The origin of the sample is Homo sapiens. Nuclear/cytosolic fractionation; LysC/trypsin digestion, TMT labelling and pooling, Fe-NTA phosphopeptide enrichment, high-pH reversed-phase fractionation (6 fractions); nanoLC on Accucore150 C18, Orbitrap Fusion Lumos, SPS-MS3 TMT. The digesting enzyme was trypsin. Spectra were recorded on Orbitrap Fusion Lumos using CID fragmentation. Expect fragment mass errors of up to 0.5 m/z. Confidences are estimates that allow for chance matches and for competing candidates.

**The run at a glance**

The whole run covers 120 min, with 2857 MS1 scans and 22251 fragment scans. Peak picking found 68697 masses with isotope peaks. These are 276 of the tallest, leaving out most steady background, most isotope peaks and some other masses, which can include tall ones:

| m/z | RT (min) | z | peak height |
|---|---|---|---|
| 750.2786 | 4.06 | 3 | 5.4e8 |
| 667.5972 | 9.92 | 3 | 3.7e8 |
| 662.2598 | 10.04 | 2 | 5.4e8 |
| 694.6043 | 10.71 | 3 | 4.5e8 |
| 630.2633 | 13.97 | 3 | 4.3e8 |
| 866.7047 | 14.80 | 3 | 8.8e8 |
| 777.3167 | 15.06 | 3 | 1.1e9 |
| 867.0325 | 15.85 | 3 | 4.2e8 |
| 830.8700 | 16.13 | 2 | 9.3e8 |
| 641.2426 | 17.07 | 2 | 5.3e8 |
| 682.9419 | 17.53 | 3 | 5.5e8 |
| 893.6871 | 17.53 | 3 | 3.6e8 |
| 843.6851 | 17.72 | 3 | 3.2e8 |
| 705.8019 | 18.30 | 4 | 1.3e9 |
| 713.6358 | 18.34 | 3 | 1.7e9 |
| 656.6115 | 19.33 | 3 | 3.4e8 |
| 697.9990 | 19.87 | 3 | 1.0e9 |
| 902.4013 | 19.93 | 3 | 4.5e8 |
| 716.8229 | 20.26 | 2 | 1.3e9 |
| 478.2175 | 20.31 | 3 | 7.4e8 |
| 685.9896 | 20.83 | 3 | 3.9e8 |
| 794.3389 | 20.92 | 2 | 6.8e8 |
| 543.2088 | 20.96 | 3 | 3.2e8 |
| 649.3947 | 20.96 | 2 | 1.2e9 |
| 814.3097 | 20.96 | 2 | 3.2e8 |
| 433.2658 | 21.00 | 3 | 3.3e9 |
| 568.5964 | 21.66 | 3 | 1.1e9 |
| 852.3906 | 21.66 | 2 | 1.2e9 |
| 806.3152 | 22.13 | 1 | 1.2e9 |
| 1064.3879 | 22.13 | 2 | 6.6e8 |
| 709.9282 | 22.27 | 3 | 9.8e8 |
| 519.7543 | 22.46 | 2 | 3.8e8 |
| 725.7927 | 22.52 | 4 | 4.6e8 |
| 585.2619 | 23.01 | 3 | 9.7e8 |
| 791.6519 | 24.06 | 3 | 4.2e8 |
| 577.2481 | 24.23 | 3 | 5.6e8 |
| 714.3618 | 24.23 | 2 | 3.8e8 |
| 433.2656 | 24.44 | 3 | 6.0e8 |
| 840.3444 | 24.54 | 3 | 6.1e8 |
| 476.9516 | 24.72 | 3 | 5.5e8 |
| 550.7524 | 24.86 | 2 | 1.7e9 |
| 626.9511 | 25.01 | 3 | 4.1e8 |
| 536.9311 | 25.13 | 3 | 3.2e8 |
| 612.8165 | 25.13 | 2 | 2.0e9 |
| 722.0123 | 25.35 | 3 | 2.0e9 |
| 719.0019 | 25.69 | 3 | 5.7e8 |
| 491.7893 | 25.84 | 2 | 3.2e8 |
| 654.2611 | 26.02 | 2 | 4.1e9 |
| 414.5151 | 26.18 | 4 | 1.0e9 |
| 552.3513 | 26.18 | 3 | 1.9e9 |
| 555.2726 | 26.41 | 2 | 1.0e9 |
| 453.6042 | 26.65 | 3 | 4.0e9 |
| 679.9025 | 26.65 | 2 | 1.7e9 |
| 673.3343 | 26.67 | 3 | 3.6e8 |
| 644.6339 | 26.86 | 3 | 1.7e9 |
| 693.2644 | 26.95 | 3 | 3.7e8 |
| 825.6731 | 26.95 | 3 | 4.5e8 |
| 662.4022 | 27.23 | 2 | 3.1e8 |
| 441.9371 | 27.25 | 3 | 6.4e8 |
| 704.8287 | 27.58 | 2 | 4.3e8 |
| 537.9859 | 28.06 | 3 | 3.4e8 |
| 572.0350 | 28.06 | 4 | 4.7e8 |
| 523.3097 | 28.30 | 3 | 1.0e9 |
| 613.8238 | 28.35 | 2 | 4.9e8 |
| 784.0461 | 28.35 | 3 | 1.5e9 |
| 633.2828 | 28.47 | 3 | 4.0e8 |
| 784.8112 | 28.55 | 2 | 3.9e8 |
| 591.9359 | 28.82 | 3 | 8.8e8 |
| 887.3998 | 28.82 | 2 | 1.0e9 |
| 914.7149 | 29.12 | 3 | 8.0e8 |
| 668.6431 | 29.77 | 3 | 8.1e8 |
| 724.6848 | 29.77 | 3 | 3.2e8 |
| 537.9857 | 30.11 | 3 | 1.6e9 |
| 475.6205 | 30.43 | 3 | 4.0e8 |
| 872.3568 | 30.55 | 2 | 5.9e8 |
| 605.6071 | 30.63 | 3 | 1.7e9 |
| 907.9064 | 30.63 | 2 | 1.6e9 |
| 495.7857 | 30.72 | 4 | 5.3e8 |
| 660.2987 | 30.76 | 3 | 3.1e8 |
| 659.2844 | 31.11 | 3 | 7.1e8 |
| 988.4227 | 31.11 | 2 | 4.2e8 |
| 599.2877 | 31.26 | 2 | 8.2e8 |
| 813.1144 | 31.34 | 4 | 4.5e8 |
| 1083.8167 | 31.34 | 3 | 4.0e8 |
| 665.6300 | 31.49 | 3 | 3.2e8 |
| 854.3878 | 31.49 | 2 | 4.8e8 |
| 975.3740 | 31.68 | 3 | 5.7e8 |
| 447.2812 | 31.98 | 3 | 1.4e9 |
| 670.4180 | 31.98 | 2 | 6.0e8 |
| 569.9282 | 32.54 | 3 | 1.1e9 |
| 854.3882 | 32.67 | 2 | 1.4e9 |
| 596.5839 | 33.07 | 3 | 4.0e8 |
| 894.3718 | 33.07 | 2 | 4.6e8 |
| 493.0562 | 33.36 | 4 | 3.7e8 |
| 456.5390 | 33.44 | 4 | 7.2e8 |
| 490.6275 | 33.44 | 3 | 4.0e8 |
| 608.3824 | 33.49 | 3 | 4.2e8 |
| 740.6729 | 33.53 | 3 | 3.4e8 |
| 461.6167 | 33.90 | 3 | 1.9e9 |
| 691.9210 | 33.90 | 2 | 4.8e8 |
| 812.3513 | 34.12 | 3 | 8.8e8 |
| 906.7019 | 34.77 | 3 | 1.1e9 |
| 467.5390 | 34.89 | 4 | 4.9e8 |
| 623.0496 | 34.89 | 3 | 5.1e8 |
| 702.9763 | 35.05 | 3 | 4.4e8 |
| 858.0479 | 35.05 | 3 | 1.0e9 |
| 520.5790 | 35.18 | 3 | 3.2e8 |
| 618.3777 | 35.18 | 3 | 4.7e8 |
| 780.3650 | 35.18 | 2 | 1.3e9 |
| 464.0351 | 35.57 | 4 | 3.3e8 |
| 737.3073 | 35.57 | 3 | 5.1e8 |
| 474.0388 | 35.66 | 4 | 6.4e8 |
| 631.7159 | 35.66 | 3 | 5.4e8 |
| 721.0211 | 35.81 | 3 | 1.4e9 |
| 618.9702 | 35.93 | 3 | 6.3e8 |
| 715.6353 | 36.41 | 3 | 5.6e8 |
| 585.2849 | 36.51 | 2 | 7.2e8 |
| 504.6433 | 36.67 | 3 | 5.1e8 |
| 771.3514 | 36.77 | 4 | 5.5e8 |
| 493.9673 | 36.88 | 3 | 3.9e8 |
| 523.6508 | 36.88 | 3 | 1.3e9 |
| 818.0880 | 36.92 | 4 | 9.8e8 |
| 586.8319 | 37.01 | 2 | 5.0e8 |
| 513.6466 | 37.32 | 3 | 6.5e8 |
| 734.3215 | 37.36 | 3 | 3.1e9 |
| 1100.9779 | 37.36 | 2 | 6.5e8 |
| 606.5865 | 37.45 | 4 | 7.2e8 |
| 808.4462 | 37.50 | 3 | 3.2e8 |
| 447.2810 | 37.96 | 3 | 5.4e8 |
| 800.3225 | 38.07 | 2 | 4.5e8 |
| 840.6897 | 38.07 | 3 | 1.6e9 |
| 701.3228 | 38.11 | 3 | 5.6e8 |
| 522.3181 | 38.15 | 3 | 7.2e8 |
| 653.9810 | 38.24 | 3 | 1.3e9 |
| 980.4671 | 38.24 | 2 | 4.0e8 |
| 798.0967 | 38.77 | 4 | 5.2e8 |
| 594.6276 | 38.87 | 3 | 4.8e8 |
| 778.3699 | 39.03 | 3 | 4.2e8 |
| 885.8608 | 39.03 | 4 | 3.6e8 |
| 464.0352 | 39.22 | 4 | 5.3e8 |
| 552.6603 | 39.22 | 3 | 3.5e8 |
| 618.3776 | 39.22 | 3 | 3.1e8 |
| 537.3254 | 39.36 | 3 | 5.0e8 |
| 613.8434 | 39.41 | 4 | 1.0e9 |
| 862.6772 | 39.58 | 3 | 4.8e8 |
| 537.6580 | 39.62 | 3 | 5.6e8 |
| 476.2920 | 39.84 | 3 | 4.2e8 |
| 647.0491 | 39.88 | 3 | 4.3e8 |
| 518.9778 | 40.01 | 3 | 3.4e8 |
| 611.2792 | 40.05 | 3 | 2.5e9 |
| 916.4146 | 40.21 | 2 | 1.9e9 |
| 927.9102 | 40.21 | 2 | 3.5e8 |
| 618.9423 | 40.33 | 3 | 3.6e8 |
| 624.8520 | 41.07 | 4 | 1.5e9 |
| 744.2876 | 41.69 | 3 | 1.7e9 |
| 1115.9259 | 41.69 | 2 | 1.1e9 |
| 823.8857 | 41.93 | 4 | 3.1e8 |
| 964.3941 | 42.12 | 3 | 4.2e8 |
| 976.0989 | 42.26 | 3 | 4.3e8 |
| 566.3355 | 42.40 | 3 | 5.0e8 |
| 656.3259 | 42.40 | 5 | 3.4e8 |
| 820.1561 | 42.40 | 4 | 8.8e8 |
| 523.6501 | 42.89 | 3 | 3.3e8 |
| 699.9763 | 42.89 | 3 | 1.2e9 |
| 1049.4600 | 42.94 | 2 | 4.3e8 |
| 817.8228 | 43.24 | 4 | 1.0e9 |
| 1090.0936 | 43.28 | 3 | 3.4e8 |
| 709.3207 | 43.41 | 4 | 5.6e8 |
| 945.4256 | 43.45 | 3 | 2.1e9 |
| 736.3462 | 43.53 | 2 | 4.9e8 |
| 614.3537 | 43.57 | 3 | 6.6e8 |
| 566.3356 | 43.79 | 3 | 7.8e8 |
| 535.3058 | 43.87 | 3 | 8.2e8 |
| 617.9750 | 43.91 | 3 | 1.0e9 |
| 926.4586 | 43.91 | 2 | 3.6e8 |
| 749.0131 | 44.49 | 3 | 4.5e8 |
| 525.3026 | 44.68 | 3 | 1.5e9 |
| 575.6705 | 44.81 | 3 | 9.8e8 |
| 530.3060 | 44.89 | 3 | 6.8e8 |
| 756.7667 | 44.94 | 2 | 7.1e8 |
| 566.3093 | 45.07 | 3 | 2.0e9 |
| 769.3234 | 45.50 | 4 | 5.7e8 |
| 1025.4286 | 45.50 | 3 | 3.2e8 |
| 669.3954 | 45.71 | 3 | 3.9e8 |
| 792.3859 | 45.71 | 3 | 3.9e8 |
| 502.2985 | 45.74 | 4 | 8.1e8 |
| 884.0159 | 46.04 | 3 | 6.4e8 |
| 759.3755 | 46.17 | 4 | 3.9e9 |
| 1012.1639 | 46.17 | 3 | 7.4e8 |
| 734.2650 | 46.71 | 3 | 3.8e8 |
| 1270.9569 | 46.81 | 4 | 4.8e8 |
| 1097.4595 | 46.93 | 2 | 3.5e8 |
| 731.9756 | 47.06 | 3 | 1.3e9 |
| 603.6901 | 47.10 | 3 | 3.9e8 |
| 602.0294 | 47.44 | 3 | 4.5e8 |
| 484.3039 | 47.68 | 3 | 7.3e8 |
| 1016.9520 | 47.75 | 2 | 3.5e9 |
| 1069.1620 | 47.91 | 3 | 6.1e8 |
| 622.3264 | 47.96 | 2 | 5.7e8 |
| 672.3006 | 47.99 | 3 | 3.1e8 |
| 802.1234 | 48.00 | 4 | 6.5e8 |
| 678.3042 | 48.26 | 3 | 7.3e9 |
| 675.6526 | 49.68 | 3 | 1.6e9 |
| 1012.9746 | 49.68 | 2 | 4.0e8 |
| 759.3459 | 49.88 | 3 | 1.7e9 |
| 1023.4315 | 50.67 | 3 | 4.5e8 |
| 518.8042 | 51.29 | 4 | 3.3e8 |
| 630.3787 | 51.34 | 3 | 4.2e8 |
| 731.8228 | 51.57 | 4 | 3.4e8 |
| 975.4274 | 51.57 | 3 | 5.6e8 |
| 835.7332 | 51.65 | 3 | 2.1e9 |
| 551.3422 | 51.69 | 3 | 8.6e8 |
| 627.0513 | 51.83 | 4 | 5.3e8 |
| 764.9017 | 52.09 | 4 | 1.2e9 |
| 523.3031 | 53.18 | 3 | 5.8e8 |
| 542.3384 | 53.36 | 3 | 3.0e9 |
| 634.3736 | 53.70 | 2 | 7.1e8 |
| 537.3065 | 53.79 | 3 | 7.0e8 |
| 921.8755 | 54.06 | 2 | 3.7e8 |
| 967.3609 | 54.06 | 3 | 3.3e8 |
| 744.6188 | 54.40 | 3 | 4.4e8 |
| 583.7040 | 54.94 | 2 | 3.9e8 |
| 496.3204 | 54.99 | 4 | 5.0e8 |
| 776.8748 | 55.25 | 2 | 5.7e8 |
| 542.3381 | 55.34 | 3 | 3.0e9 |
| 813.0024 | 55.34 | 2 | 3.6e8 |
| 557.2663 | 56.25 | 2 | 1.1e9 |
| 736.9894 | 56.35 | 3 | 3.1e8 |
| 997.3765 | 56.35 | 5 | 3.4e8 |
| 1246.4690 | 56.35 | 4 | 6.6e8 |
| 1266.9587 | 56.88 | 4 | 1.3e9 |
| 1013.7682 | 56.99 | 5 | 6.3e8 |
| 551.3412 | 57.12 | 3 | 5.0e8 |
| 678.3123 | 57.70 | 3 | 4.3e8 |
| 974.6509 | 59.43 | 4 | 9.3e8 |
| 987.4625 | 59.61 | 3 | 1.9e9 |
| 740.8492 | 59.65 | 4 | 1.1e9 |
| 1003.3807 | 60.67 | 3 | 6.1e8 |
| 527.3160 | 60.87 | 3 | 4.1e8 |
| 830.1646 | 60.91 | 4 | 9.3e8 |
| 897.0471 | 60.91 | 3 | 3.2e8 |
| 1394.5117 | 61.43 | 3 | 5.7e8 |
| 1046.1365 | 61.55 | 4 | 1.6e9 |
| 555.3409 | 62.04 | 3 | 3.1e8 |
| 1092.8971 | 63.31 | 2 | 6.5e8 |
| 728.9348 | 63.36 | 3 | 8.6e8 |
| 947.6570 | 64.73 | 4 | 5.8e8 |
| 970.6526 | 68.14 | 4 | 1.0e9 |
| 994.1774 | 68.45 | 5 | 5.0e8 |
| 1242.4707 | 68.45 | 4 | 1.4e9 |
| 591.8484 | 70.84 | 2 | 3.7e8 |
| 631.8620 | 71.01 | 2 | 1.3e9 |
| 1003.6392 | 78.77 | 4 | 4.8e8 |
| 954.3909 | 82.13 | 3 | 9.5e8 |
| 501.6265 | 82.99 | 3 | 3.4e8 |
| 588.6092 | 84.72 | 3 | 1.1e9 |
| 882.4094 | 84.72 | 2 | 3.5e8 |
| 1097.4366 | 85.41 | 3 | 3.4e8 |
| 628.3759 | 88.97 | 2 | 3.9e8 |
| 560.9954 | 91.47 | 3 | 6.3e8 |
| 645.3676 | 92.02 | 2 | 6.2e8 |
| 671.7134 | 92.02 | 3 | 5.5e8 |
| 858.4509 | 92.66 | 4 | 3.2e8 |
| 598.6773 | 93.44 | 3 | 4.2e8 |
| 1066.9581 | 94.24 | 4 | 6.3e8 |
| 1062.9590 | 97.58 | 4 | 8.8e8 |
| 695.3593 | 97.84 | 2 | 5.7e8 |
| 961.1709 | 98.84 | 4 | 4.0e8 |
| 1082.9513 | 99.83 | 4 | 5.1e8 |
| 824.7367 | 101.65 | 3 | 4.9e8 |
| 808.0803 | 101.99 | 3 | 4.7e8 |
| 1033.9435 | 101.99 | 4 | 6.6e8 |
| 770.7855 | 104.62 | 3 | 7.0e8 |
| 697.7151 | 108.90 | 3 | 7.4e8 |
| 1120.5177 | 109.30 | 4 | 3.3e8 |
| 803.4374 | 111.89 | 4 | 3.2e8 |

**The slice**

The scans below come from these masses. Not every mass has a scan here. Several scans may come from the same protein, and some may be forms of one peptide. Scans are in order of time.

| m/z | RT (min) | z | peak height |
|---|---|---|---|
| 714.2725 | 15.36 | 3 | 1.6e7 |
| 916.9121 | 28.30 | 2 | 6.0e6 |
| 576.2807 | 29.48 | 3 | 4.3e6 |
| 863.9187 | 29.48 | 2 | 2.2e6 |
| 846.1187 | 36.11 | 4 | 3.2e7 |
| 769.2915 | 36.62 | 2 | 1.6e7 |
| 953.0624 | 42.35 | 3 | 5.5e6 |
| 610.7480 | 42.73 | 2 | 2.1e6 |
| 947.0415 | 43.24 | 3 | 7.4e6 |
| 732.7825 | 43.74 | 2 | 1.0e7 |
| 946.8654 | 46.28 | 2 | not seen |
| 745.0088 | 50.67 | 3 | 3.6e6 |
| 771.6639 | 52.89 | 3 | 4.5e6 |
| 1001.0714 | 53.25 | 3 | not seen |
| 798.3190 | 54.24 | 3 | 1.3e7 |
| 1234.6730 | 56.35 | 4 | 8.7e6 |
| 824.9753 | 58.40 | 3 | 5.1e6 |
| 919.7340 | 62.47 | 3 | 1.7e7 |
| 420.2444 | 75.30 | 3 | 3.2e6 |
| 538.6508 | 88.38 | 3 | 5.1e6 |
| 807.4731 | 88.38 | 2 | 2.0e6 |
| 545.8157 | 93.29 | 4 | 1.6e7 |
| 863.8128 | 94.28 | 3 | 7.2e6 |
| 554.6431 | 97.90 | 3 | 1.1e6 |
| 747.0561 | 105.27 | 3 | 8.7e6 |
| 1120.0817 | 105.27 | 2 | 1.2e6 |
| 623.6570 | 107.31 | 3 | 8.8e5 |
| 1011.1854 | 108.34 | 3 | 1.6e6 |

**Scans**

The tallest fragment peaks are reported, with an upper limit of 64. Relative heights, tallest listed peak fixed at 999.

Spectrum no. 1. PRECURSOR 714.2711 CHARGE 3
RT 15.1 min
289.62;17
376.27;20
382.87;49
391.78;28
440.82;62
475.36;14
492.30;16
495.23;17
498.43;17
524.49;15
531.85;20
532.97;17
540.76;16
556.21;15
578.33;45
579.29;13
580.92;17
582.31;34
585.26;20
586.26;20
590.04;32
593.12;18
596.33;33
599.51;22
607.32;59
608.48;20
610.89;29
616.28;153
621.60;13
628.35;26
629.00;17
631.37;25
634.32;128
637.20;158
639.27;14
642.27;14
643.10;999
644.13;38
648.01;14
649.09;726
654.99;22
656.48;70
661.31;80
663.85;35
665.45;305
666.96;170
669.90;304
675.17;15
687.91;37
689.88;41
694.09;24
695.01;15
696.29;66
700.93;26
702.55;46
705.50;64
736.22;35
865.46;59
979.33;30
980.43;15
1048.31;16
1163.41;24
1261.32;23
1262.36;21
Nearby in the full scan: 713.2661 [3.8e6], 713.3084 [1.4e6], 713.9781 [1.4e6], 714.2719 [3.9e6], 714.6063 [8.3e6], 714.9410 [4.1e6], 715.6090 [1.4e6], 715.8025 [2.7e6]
Explained peaks:
440.82	y7 2+
607.32	b3
736.22	b4
865.46	b5
979.33	b6
1261.32	b8
631.37	b8 2+
596.33	y5-H3PO4
391.78	y7-H3PO4 2+
1163.41	b8-H3PO4
610.89	b9-H3PO4 2+
608.48	b3 isotope
980.43	b6 isotope
1262.36	b8 isotope
Proposed peptide: (tmt)-YVDEENS(ph)DGETS(ph)NHR
Chance of being right: 0.85
Also possible: (tmt)-YVDEENS(ph)DGET(ph)SNHR (prob. 0.05)
Localization is not certain.

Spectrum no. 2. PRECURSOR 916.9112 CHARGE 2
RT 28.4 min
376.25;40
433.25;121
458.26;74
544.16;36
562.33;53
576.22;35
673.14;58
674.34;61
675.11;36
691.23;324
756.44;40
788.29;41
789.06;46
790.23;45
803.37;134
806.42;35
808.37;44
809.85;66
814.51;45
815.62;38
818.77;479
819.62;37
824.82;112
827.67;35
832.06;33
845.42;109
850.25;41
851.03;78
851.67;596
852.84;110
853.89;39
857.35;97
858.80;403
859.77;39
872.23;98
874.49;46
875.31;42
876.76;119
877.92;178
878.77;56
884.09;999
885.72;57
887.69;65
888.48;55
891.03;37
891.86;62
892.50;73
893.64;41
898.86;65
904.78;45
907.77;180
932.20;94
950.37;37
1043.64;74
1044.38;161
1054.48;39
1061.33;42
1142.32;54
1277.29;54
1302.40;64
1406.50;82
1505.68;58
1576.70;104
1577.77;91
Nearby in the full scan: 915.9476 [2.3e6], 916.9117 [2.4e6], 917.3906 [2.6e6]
Explained peaks:
376.25	y1
433.25	y2
562.33	y3
691.23	y4
806.42	y5
458.26	b2
803.37	b5
788.29	y5-H2O
845.42	y6-H2O
932.20	y7-H3PO4
1061.33	y8-H3PO4
1406.50	y11-H3PO4
872.23	b6-H3PO4
1044.38	b8-H3PO4
1302.40	b10-H3PO4
907.77	parent-H2O 2+
Proposed peptide: (tmt)-VESEES(ph)GDEEGK(tmt)
Chance of being right: 0.99

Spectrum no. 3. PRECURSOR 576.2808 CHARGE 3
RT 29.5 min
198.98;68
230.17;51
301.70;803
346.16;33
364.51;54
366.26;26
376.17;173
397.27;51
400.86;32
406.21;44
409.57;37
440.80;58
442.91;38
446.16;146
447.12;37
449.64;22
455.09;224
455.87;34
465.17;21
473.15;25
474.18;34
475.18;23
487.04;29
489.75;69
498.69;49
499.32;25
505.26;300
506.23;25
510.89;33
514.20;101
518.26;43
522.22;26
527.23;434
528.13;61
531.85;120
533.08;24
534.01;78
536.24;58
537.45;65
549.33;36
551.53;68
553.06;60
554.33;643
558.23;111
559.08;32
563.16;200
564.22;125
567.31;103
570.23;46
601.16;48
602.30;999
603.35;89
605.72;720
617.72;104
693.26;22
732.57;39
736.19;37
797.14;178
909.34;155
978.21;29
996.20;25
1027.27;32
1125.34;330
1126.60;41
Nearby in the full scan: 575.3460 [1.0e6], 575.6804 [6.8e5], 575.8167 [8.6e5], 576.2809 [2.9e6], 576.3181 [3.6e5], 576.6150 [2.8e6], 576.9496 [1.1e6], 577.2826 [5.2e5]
Explained peaks:
376.17	y1
505.26	y2
602.30	y3
301.70	y3 2+
409.57	y5 2+
474.18	y6 2+
693.26	b4
909.34	b6
455.09	b6 2+
498.69	b7 2+
1125.34	b8
563.16	b8 2+
406.21	b6-H3PO4 2+
446.16	b6-H2O 2+
449.64	b7-H3PO4 2+
514.20	b8-H3PO4 2+
554.33	b8-H2O 2+
506.23	y2 isotope
603.35	y3 isotope
Proposed peptide: (tmt)-APS(ph)QSESEPEK(tmt)
Chance of being right: 0.85
Also possible: (tmt)-APSQS(ph)ESEPEK(tmt) (prob. 0.15)
Localization is not certain.

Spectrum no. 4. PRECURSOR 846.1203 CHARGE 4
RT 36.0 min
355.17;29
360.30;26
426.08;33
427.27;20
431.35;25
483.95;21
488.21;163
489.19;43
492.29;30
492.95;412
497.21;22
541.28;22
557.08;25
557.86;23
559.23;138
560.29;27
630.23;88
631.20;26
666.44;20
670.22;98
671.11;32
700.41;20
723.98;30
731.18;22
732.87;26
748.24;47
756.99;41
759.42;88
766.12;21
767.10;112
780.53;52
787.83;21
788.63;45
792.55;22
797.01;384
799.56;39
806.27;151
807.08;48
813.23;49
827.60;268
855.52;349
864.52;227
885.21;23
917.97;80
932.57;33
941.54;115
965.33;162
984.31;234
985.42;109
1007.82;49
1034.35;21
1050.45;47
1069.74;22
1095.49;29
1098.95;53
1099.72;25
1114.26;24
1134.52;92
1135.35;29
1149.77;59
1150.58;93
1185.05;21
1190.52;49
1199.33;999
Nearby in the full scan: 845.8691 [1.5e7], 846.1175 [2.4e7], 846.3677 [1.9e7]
Explained peaks:
488.21	y5
559.23	y6
630.23	y7
759.42	y8
492.95	y10 2+
827.60	y16 2+
864.52	b11 2+
1034.35	b14 2+
1098.95	b15 2+
1134.52	b16 2+
1199.33	b17 2+
541.28	y6-H2O
1095.49	y11-H2O
855.52	b11-H2O 2+
489.19	y5 isotope
560.29	y6 isotope
631.20	y7 isotope
Proposed peptide: (tmt)-TTESGSDS(ph)ES(ph)K(tmt)PDQEAEPQEAAGAQGR selected as M+1
Chance of being right: 0.15
Also possible: (tmt)-TTESGS(ph)DS(ph)ESK(tmt)PDQEAEPQEAAGAQGR selected as M+1 (prob. 0.10); (tmt)-TTES(ph)GS(ph)DSESK(tmt)PDQEAEPQEAAGAQGR selected as M+1 (prob. 0.10); (tmt)-TTES(ph)GSDS(ph)ESK(tmt)PDQEAEPQEAAGAQGR selected as M+1 (prob. 0.10)
Localization is not certain.

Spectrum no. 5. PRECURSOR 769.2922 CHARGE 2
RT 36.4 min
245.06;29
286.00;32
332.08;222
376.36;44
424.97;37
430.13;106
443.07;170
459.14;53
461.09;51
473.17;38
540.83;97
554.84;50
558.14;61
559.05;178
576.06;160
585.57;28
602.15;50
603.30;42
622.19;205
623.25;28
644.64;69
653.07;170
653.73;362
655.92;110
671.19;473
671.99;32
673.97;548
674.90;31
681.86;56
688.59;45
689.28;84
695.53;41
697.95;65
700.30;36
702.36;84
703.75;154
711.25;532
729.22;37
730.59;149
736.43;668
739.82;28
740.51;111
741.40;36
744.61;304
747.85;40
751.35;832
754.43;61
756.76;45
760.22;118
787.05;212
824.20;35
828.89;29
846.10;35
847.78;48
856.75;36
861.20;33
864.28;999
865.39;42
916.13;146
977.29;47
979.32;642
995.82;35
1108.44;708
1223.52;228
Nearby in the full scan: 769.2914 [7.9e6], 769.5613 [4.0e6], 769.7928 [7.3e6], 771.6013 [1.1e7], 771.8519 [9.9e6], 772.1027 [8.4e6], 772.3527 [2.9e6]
Explained peaks:
430.13	y3
559.05	y4
673.97	y5
787.05	y6
916.13	y7
459.14	b2
622.19	b3
751.35	b4
864.28	b5
979.32	b6
1108.44	b7
1223.52	b8
332.08	y3-H3PO4
461.09	y4-H3PO4
576.06	y5-H3PO4
655.92	y5-H2O
689.28	y6-H3PO4
760.22	parent-H2O 2+
623.25	b3 isotope
674.90	y5 isotope
865.39	b5 isotope
Proposed peptide: (tmt)-DNYELDEDT(ph)D
Chance of being right: 0.99

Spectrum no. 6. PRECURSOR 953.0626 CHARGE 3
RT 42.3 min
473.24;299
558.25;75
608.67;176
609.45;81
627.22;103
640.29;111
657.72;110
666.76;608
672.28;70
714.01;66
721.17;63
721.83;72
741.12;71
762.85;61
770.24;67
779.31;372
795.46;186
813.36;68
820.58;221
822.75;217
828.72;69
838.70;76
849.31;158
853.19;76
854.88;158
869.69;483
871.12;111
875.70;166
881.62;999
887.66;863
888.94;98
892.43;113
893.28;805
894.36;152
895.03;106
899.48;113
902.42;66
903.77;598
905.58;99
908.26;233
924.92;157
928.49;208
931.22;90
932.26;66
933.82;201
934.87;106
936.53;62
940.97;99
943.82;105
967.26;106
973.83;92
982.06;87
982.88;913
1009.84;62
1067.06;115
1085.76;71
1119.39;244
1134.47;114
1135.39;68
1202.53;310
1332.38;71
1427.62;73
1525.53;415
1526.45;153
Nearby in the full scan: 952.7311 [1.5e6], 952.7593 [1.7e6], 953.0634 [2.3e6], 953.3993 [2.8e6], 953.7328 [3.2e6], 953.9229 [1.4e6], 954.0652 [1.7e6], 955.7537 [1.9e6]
Explained peaks:
473.24	y2
640.29	y3
967.26	y6
1134.47	y7
1332.38	y9
666.76	y9 2+
779.31	y11 2+
869.69	y12 2+
982.88	y14 2+
1067.06	y16 2+
558.25	b4
893.28	b7
1119.39	b9
1525.53	b12
721.83	y10-H2O 2+
770.24	y11-H2O 2+
933.82	y14-H3PO4 2+
973.83	y14-H2O 2+
627.22	b5-H3PO4
892.43	b8-H3PO4
1202.53	b10-H3PO4
1427.62	b12-H3PO4
762.85	b13-H3PO4 2+
813.36	b14-H3PO4 2+
894.36	b7 isotope
1135.39	y7 isotope
1526.45	b12 isotope
Proposed peptide: (tmt)-EGAAS(ph)PAPET(ph)PQPTS(ph)PETS(ph)PK(tmt)
Chance of being right: 0.90

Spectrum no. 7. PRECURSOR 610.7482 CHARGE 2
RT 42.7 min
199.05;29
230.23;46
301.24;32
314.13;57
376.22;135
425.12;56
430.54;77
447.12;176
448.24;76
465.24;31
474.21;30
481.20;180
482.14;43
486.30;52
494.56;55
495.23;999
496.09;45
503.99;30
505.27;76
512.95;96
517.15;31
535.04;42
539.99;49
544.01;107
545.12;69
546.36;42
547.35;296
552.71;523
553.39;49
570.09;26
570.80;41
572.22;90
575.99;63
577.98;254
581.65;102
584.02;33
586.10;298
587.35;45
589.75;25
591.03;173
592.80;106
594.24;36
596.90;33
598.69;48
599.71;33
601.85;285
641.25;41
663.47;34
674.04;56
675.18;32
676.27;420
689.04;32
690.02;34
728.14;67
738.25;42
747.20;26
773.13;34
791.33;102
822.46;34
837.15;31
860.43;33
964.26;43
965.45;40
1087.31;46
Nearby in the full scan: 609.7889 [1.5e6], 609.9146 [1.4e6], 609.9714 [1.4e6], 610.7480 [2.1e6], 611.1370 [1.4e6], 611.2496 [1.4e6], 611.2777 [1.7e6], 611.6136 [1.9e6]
Explained peaks:
773.13	y6
301.24	b1
448.24	b2
547.35	b3
676.27	b4
791.33	b5
447.12	y4-H3PO4
860.43	b6-H3PO4
495.23	b7-H3PO4 2+
601.85	parent-H2O 2+
Proposed peptide: (tmt)-AFVEDS(ph)ED
Chance of being right: 0.99

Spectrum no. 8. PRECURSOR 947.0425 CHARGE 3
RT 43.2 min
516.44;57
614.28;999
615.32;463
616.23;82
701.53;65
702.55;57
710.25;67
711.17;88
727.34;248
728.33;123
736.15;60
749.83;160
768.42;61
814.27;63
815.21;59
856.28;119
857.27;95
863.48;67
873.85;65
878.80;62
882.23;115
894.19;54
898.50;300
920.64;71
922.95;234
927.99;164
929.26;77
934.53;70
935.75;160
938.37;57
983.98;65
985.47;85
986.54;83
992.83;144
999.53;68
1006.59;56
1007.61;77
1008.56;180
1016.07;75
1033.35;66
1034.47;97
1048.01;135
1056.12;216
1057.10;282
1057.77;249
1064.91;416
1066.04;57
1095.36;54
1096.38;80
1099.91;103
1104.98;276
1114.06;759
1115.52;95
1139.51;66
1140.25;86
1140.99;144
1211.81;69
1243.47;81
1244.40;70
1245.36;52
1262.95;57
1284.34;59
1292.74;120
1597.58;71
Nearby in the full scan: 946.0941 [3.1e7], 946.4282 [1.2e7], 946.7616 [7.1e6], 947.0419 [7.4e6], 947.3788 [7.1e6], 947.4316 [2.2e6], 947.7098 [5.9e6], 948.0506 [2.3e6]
Explained peaks: no assignments
Proposed peptide: unidentified

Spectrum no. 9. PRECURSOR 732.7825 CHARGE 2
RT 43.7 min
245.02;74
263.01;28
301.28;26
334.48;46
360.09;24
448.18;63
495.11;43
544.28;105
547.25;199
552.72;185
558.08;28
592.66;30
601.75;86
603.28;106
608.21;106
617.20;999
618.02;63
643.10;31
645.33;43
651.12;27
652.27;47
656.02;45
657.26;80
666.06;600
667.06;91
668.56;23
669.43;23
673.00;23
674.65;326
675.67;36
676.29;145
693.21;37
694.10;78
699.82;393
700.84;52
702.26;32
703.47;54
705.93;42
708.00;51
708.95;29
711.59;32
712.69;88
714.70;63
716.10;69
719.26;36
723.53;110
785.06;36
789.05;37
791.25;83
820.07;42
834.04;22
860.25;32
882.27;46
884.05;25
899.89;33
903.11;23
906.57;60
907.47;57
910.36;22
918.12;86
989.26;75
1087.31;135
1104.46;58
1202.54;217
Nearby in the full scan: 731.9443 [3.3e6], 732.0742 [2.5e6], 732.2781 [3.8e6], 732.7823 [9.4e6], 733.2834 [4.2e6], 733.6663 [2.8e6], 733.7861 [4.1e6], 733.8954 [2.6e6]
Compared with scan 7, the neutral mass is about 244.07 Da heavier. The peaks in common include that scan's b2, b3, b4 and b5.
Explained peaks:
263.01	y2
789.05	y6
918.12	y7
448.18	b2
547.25	b3
676.29	b4
791.25	b5
1087.31	b7
1202.54	b8
245.02	y2-H2O
360.09	y3-H2O
656.02	y5-H2O
820.07	y7-H3PO4
860.25	b6-H3PO4
989.26	b7-H3PO4
1104.46	b8-H3PO4
617.20	b9-H3PO4 2+
723.53	parent-H2O 2+
Proposed peptide: (tmt)-AFVEDS(ph)EDED
Chance of being right: 0.99

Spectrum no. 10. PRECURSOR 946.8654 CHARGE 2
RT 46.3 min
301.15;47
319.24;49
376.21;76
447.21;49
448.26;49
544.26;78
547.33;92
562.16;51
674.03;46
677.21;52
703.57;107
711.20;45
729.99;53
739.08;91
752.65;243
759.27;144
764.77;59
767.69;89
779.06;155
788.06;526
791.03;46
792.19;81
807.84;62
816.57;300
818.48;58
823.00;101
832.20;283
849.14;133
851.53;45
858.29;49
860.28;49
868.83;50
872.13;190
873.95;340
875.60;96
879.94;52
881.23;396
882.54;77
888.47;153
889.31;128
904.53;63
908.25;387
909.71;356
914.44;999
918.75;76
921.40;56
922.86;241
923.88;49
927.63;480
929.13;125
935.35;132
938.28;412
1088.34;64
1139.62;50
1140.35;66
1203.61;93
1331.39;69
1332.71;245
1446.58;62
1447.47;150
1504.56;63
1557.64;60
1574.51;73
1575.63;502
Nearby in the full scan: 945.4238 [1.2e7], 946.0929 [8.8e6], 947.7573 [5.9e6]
Explained peaks:
319.24	y4
447.21	y6
562.16	y7
935.35	y10
547.33	b3
1331.39	b9
1446.58	b10
544.26	y7-H2O
860.28	b6-H3PO4
938.28	parent-H2O 2+
Proposed peptide: (tmt)-AFVEDS(ph)EDEDGAGEGG
Chance of being right: 0.90

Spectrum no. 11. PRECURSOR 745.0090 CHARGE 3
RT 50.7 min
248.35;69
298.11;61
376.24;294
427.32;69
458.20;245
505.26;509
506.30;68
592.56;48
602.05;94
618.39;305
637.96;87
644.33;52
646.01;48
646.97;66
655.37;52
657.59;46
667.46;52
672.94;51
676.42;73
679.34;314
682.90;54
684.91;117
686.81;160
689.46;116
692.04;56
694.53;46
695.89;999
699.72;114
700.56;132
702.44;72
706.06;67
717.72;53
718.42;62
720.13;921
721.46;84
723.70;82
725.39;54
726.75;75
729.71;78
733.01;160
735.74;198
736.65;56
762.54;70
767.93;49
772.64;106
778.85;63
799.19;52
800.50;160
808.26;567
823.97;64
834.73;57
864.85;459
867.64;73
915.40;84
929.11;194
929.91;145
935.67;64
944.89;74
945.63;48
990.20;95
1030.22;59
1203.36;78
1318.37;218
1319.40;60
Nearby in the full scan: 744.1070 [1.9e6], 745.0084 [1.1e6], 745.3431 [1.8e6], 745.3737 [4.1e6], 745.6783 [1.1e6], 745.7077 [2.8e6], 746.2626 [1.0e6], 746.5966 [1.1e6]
Explained peaks:
376.24	y1
505.26	y2
618.39	y3
689.46	y4
915.40	y6
458.20	y6 2+
1203.36	b9
602.05	b9 2+
1318.37	b10
772.64	b12 2+
808.26	b13 2+
864.85	b14 2+
929.11	b15 2+
800.50	y5-H2O
679.34	y10-H3PO4 2+
823.97	y13-H3PO4 2+
723.70	b12-H3PO4 2+
699.72	b11-H2O 2+ or b11-NH3 2+
506.30	y2 isotope
1319.40	b10 isotope
Proposed peptide: (tmt)-TASSSDS(ph)EEDPEALEK(tmt)
Chance of being right: 0.45
Also possible: (tmt)-TASS(ph)SDSEEDPEALEK(tmt) (prob. 0.15); (tmt)-TASSS(ph)DSEEDPEALEK(tmt) (prob. 0.15); (tmt)-TAS(ph)SSDSEEDPEALEK(tmt) (prob. 0.15)
Localization is not certain.

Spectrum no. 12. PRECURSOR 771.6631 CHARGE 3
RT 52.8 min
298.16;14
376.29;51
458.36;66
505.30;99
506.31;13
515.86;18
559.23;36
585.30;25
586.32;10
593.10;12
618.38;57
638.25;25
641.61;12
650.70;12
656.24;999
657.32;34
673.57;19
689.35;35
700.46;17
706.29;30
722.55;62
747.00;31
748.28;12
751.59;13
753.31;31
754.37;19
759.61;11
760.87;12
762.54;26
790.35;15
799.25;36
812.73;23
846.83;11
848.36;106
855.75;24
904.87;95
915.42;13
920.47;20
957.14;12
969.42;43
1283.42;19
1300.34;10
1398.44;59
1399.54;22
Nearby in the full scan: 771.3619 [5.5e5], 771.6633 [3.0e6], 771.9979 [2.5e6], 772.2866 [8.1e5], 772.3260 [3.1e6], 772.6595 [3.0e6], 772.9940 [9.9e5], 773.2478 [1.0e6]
Explained peaks:
376.29	y1
505.30	y2
618.38	y3
689.35	y4
458.36	y6 2+
1283.42	b9
1398.44	b10
812.73	b12 2+
848.36	b13 2+
904.87	b14 2+
969.42	b15 2+
638.25	b4-H3PO4
799.25	b13-H3PO4 2+
855.75	b14-H3PO4 2+
920.47	b15-H3PO4 2+
506.31	y2 isotope
1399.54	b10 isotope
Proposed peptide: (tmt)-TAS(ph)S(ph)SDSEEDPEALEK(tmt)
Chance of being right: 0.20
Also possible: (tmt)-TASS(ph)SDS(ph)EEDPEALEK(tmt) (prob. 0.10); (tmt)-TASSS(ph)DS(ph)EEDPEALEK(tmt) (prob. 0.10); (tmt)-TAS(ph)SSDS(ph)EEDPEALEK(tmt) (prob. 0.10)
Localization is not certain.

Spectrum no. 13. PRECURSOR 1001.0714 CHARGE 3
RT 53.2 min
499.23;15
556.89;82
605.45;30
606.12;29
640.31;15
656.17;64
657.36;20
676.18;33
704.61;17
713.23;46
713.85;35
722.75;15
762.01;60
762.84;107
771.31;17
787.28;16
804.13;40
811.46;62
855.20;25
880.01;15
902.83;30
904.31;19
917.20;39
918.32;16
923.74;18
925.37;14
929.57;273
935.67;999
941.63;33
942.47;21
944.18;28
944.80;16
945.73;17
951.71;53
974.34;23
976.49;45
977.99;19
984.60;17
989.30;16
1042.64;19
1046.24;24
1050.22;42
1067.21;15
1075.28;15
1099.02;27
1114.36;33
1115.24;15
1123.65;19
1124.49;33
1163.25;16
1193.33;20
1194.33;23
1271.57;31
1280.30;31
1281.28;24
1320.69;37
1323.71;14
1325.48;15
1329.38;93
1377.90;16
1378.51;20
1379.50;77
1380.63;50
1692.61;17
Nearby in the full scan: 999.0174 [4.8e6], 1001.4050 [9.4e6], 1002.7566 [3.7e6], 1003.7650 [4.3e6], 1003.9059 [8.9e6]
Explained peaks:
676.18	y6
804.13	y7
917.20	y8
1046.24	y9
1379.50	y12
811.46	b13 2+
1099.02	b18 2+
1320.69	b22 2+
1692.61	y15-H3PO4
976.49	y18-H3PO4 2+
556.89	b10-H3PO4 2+
855.20	b15-H3PO4 2+
1050.22	b18-H3PO4 2+
1114.36	b19-H3PO4 2+
1271.57	b22-H3PO4 2+
1329.38	b23-H3PO4 2+
918.32	y8 isotope
1380.63	y12 isotope
Proposed peptide: (tmt)-GAAS(ph)QARGSDS(ph)EDGEFEIQAEDDAR selected as M+1
Chance of being right: 0.50
Also possible: (tmt)-GAASQARGS(ph)DS(ph)EDGEFEIQAEDDAR selected as M+1 (prob. 0.40)
Localization is not certain.

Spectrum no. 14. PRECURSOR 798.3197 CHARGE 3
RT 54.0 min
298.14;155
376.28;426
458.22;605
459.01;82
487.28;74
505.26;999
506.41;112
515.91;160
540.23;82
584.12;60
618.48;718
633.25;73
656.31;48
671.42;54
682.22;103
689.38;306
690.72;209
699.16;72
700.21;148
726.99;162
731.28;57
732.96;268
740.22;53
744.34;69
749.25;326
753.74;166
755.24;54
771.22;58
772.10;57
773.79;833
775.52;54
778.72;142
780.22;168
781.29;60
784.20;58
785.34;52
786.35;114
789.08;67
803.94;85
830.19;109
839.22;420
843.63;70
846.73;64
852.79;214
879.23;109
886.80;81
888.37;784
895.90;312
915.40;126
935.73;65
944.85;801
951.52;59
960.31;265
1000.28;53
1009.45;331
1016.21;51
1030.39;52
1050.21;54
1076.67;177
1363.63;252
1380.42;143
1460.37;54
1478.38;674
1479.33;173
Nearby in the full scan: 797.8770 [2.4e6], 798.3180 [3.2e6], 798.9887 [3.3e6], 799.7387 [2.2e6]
Explained peaks:
376.28	y1
505.26	y2
618.48	y3
689.38	y4
915.40	y6
458.22	y6 2+
515.91	y7 2+
656.31	b4
682.22	b9 2+
1478.38	b10
852.79	b12 2+
888.37	b13 2+
944.85	b14 2+
1009.45	b15 2+
487.28	y2-H2O
671.42	y4-H2O
633.25	b9-H3PO4 2+
1380.42	b10-H3PO4
1460.37	b10-H2O
690.72	b10-H3PO4 2+
803.94	b12-H3PO4 2+
839.22	b13-H3PO4 2+
879.23	b13-H2O 2+
895.90	b14-H3PO4 2+
935.73	b14-H2O 2+
960.31	b15-H3PO4 2+
1000.28	b15-H2O 2+
506.41	y2 isotope
1479.33	b10 isotope
Proposed peptide: (tmt)-TAS(ph)SS(ph)DS(ph)EEDPEALEK(tmt)
Chance of being right: 0.25
Also possible: (tmt)-TASS(ph)S(ph)DS(ph)EEDPEALEK(tmt) (prob. 0.15); (tmt)-T(ph)ASSS(ph)DS(ph)EEDPEALEK(tmt) (prob. 0.10); (tmt)-TAS(ph)S(ph)SDS(ph)EEDPEALEK(tmt) (prob. 0.10)
Localization is not certain.

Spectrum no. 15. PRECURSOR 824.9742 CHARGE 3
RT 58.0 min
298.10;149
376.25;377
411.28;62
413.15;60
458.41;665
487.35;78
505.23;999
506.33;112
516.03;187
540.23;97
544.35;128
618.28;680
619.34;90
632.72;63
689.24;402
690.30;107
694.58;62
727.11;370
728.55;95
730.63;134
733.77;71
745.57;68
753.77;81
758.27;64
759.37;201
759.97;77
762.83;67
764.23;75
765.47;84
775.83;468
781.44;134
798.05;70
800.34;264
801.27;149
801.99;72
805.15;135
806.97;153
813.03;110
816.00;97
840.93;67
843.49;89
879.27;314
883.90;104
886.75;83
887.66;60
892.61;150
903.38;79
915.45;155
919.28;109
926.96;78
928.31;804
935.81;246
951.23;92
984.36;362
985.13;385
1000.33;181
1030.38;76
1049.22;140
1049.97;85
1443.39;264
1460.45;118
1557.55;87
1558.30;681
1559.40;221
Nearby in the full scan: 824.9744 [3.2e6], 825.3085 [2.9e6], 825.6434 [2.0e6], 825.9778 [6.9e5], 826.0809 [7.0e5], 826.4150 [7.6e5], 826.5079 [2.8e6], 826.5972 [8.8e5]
Explained peaks:
376.25	y1
505.23	y2
618.28	y3
689.24	y4
915.45	y6
458.41	y6 2+
1030.38	y7
728.55	y10 2+
1443.39	b9
1558.30	b10
892.61	b12 2+
928.31	b13 2+
985.13	b14 2+
1049.22	b15 2+
487.35	y2-H2O
800.34	y5-H2O
805.15	b5-H3PO4
730.63	b10-H3PO4 2+
883.90	b12-H2O 2+
879.27	b13-H3PO4 2+
919.28	b13-H2O 2+
935.81	b14-H3PO4 2+
1000.33	b15-H3PO4 2+
506.33	y2 isotope
619.34	y3 isotope
690.30	y4 isotope
801.27	y5-H2O isotope
1559.40	b10 isotope
Proposed peptide: (tmt)-TAS(ph)S(ph)S(ph)DS(ph)EEDPEALEK(tmt)
Chance of being right: 0.30
Also possible: (tmt)-T(ph)AS(ph)S(ph)SDS(ph)EEDPEALEK(tmt) (prob. 0.30); (tmt)-T(ph)AS(ph)SS(ph)DS(ph)EEDPEALEK(tmt) (prob. 0.20); (tmt)-T(ph)ASS(ph)S(ph)DS(ph)EEDPEALEK(tmt) (prob. 0.15)
Localization is not certain.

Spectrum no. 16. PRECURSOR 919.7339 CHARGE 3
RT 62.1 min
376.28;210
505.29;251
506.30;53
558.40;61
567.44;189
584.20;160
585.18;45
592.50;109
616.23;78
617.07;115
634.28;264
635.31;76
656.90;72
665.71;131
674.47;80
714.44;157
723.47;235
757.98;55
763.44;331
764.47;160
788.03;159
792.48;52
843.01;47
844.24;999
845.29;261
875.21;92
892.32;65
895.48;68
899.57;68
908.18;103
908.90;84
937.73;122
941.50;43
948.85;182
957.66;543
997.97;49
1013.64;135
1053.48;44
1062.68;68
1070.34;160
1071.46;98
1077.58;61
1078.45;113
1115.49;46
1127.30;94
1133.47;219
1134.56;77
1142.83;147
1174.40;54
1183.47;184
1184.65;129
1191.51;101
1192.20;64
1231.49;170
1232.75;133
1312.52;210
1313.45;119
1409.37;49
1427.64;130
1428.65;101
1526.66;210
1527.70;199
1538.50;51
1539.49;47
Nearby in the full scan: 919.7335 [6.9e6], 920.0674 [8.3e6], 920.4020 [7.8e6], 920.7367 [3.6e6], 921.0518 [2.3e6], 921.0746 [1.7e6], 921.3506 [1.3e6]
Explained peaks: no assignments
Proposed peptide: unknown

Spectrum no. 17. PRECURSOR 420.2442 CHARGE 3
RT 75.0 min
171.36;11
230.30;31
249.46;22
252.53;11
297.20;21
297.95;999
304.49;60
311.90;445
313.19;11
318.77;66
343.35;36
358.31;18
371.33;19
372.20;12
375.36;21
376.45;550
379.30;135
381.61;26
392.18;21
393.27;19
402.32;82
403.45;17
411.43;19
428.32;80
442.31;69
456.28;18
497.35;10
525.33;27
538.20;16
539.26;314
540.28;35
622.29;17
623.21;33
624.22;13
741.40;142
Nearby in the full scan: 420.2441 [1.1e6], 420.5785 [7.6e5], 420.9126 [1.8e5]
Explained peaks:
428.32	y3
525.33	y4
311.90	y5 2+
402.32	y6 2+
343.35	b1
539.26	b3-H3PO4
318.77	b4-H3PO4 2+
540.28	b3-H3PO4 isotope
Proposed peptide: (tmt)-LLT(ph)PPPRR
Chance of being right: 0.70

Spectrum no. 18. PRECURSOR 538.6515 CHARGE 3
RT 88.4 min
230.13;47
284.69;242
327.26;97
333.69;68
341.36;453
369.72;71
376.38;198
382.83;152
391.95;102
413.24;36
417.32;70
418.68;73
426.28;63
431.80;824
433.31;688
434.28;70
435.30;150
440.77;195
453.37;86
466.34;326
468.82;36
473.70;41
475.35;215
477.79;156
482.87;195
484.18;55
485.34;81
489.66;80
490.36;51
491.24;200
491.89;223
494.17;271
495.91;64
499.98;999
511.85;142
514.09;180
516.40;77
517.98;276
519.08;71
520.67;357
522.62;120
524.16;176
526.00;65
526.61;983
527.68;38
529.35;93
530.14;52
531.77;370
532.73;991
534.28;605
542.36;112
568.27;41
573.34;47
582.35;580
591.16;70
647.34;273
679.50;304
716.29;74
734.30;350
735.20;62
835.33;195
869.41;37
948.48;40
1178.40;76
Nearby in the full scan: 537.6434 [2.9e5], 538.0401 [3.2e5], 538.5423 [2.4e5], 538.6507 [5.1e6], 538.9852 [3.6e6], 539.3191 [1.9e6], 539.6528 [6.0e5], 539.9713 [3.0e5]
Explained peaks:
376.38	y1
433.31	y2
534.28	y3
647.34	y4
734.30	y5
835.33	y6
948.48	y7
333.69	b3 2+
440.77	b5 2+
484.18	b6 2+
591.16	b8 2+
516.40	y3-H2O
568.27	b3-H3PO4
284.69	b3-H3PO4 2+
341.36	b4-H3PO4 2+
391.95	b5-H3PO4 2+
431.80	b5-H2O 2+
869.41	b6-H3PO4
435.30	b6-H3PO4 2+
491.89	b7-H3PO4 2+
531.77	b7-H2O 2+
542.36	b8-H3PO4 2+
582.35	b8-H2O 2+
532.73	parent-H2O 3+
434.28	y2 isotope
735.20	y5 isotope
Proposed peptide: (tmt)-RLS(ph)ITSLTGK(tmt)
Chance of being right: 0.99

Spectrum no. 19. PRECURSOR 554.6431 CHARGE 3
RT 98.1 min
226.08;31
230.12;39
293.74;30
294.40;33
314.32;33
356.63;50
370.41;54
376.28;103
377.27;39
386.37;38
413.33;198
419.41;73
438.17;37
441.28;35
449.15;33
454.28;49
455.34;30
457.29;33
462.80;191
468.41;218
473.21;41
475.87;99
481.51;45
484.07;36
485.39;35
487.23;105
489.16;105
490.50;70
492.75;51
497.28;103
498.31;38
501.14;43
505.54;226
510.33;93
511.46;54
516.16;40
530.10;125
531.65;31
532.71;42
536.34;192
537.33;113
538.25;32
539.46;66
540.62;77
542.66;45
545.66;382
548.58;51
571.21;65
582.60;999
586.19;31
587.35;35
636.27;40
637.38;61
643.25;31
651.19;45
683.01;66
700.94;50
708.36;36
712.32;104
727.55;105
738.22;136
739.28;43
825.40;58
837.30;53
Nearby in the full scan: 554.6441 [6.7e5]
Explained peaks:
571.21	y5
738.22	y6
837.30	y7
475.87	y8 2+
487.23	b3
712.32	b5
825.40	b6
413.33	b6 2+
462.80	b7 2+
497.28	b8-H3PO4 2+
545.66	b9-H3PO4 2+
Proposed peptide: (tmt)-GSLPQLVS(ph)PIVSR
Chance of being right: 0.99

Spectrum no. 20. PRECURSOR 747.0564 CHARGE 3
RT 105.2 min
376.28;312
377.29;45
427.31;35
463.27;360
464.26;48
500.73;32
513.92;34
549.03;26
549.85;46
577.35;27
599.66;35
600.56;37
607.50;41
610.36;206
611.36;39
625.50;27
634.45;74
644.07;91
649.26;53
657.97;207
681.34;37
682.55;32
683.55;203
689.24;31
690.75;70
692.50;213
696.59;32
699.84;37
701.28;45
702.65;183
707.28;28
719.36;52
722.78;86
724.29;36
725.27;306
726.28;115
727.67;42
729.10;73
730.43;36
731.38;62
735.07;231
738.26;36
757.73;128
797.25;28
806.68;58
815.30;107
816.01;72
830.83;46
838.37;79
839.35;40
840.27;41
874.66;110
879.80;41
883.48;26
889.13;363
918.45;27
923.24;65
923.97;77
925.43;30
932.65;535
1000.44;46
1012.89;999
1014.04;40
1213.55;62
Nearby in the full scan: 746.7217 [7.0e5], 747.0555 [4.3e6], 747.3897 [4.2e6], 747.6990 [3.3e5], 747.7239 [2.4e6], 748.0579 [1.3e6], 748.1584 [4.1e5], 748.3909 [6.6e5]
Explained peaks:
376.28	y1
463.27	y2
610.36	y3
725.27	y4
838.37	y5
925.43	y6
731.38	b5
1213.55	b9
657.97	b10 2+
701.28	b11 2+
757.73	b12 2+
815.30	b13 2+
889.13	b14 2+
932.65	b15 2+
707.28	y4-H2O
1000.44	b8-H3PO4
500.73	b8-H3PO4 2+
692.50	b11-H2O 2+
883.48	b15-H3PO4 2+
377.29	y1 isotope
464.26	y2 isotope
611.36	y3 isotope
726.28	y4 isotope
839.35	y5 isotope
Proposed peptide: (tmt)-ITSLSS(ph)SLDTSLDFSK(tmt)
Chance of being right: 0.45
Also possible: (tmt)-ITSLSSS(ph)LDTSLDFSK(tmt) (prob. 0.40); (tmt)-ITSLS(ph)SSLDTSLDFSK(tmt) (prob. 0.05)
Localization is not certain.

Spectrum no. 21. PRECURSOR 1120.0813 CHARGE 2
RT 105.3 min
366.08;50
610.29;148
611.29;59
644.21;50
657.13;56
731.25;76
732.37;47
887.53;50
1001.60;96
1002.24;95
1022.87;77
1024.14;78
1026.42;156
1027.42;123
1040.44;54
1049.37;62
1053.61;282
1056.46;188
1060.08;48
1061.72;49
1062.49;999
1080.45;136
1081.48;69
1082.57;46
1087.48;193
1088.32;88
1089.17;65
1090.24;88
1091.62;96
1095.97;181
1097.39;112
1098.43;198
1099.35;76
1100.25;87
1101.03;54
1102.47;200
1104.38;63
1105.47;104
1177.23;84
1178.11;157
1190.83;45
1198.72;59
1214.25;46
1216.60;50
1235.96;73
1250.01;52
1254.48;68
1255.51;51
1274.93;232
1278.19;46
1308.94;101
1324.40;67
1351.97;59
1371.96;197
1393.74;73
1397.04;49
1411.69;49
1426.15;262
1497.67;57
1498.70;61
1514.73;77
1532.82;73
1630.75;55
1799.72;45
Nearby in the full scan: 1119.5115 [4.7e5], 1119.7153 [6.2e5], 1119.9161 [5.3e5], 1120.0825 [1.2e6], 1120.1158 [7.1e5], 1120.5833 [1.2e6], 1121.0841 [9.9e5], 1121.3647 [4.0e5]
Explained peaks:
610.29	y3
1026.42	y7
1254.48	y9
644.21	b4
731.25	b5
1098.43	b8
1514.73	b12
1497.67	y12-H3PO4
887.53	b7-H3PO4
1080.45	b8-H2O
1216.60	b10-H3PO4
611.29	y3 isotope
1027.42	y7 isotope
1081.48	b8-H2O isotope
1099.35	b8 isotope
1255.51	y9 isotope
1498.70	y12-H3PO4 isotope
Proposed peptide: (tmt)-ITSLSS(ph)SLDTSLDFSK(tmt)
Chance of being right: 0.35
Also possible: (tmt)-ITSLSSS(ph)LDTSLDFSK(tmt) (prob. 0.20); (tmt)-ITSLS(ph)SSLDTSLDFSK(tmt) (prob. 0.15); (tmt)-ITS(ph)LSSSLDTSLDFSK(tmt) (prob. 0.10)
Localization is not certain.

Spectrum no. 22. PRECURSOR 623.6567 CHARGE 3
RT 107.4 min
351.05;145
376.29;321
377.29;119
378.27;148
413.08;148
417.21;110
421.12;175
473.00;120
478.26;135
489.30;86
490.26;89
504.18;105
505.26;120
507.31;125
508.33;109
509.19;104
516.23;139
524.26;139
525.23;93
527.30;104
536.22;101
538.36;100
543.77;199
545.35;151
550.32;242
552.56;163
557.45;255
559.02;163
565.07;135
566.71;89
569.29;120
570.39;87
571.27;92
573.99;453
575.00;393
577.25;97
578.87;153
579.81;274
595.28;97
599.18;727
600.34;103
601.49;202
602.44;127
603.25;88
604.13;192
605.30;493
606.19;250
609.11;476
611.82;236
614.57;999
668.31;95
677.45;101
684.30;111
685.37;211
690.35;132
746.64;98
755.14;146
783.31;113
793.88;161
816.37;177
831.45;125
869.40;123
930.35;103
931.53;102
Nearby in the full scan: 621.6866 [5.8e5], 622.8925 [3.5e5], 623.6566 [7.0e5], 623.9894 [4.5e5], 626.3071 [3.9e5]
Explained peaks:
417.21	y3
545.35	y4
378.27	y6 2+
685.37	b4
816.37	b5
527.30	y8 2+ or y4-H2O
557.45	b3 or b8-H3PO4 2+
Proposed peptide: (tmt)-LTIQMMS(ph)PLQIER
Chance of being right: 0.85

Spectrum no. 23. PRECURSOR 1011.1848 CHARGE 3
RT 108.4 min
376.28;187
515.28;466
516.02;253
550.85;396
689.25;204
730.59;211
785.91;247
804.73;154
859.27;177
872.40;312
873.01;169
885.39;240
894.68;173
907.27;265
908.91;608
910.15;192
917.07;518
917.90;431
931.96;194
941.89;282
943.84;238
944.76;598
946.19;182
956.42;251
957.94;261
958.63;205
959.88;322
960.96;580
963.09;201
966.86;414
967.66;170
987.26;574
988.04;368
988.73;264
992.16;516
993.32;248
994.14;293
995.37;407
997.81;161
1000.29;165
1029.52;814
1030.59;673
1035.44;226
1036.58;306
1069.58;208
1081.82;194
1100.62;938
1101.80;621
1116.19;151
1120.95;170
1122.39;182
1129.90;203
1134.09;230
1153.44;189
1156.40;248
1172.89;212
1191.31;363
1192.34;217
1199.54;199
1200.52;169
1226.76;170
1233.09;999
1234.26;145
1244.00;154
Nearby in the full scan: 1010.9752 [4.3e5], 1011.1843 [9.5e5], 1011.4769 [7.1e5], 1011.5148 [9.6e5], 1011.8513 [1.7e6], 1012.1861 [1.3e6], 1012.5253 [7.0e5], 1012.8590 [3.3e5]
Explained peaks:
376.28	y1
1029.52	y7
515.28	y7 2+
1100.62	y8
550.85	y8 2+
1199.54	y9
872.40	y14 2+
689.25	b4
907.27	b6
1035.44	b7
1122.39	b8
917.07	b14 2+
966.86	b15 2+
730.59	y4 or b12-H3PO4 2+
1030.59	y7 isotope
1101.80	y8 isotope
1200.52	y9 isotope
Proposed peptide: (tmt)-FQALSMQSS(ph)PNGQFVAPSDIQLK(tmt)
Chance of being right: 0.70
Also possible: (tmt)-FQALSMQS(ph)SPNGQFVAPSDIQLK(tmt) (prob. 0.15); (tmt)-FQALS(ph)MQSSPNGQFVAPSDIQLK(tmt) (prob. 0.05)
Localization is not certain.

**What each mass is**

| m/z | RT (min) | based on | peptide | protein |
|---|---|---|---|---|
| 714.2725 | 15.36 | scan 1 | (tmt)-YVDEENS(ph)DGETS(ph)NHR (site uncertain) | KRI1 |
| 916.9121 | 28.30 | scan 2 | (tmt)-VESEES(ph)GDEEGK(tmt) | PPP1R7 |
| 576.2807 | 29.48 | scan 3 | (tmt)-APS(ph)QSESEPEK(tmt) (site uncertain) | MPDZ |
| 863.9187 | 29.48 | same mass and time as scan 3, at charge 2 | (tmt)-APS(ph)QSESEPEK(tmt) (site uncertain) | MPDZ |
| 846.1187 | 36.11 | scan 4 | (tmt)-TTESGSDS(ph)ES(ph)K(tmt)PDQEAEPQEAAGAQGR selected as M+1 (only a guess) | EPB41L3, if the peptide is right |
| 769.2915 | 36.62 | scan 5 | (tmt)-DNYELDEDT(ph)D | ZMYM2 |
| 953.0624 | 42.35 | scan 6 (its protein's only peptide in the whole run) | (tmt)-EGAAS(ph)PAPET(ph)PQPTS(ph)PETS(ph)PK(tmt) | CCDC9 (rests on one peptide) |
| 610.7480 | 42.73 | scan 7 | (tmt)-AFVEDS(ph)ED | KRI1 |
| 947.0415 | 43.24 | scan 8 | not assigned | - |
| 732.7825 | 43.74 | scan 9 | (tmt)-AFVEDS(ph)EDED | KRI1 |
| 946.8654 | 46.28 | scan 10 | (tmt)-AFVEDS(ph)EDEDGAGEGG | KRI1 |
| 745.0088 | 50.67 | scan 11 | (tmt)-TASSSDS(ph)EEDPEALEK(tmt) (site uncertain) | KRI1 |
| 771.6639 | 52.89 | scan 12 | (tmt)-TAS(ph)S(ph)SDSEEDPEALEK(tmt) (only a guess) | KRI1, if the peptide is right |
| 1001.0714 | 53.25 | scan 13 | (tmt)-GAAS(ph)QARGSDS(ph)EDGEFEIQAEDDAR selected as M+1 (site uncertain) | DDX54 |
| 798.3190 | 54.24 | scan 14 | (tmt)-TAS(ph)SS(ph)DS(ph)EEDPEALEK(tmt) (only a guess) | KRI1, if the peptide is right |
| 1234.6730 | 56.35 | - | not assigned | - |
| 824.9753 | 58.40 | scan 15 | (tmt)-TAS(ph)S(ph)S(ph)DS(ph)EEDPEALEK(tmt) (site uncertain) | KRI1 |
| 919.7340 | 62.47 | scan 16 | not assigned | - |
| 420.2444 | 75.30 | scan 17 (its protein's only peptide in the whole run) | (tmt)-LLT(ph)PPPRR (uncertain) | MTLN, if the peptide is right (rests on one peptide) |
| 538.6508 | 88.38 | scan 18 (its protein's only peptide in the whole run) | (tmt)-RLS(ph)ITSLTGK(tmt) | DENND5B (rests on one peptide) |
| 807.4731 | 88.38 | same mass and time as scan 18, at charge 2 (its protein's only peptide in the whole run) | (tmt)-RLS(ph)ITSLTGK(tmt) | DENND5B (rests on one peptide) |
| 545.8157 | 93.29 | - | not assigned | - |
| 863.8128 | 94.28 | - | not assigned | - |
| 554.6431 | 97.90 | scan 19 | (tmt)-GSLPQLVS(ph)PIVSR | MPDZ |
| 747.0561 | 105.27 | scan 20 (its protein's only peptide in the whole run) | (tmt)-ITSLSS(ph)SLDTSLDFSK(tmt) (site uncertain) | UVRAG (rests on one peptide) |
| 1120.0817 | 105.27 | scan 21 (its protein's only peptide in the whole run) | (tmt)-ITSLSS(ph)SLDTSLDFSK(tmt) (site uncertain) | UVRAG (rests on one peptide) |
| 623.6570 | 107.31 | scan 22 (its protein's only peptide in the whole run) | (tmt)-LTIQMMS(ph)PLQIER | STYX (rests on one peptide) |
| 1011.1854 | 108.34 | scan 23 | (tmt)-FQALSMQSS(ph)PNGQFVAPSDIQLK(tmt) (site uncertain) | ZMYM2 |

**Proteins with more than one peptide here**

- Scans 1, 7, 9, 10, 11 and 15: 5 peptides of Protein KRI1 homolog (KRI1, Q8N9T8). These scans cover residues 91-106, 130-144 and 166-181 of its 703 residues. Scans 12 and 14 may belong here too.
- Scans 3 and 19: 2 peptides of Multiple PDZ domain protein (MPDZ, O75970). These scans cover residues 223-235 and 1281-1291 of its 2070 residues.
- Scans 5 and 23: 2 peptides of Zinc finger MYM-type protein 2 (ZMYM2, Q9UBW7). These scans cover residues 616-638 and 1368-1377 of its 1377 residues.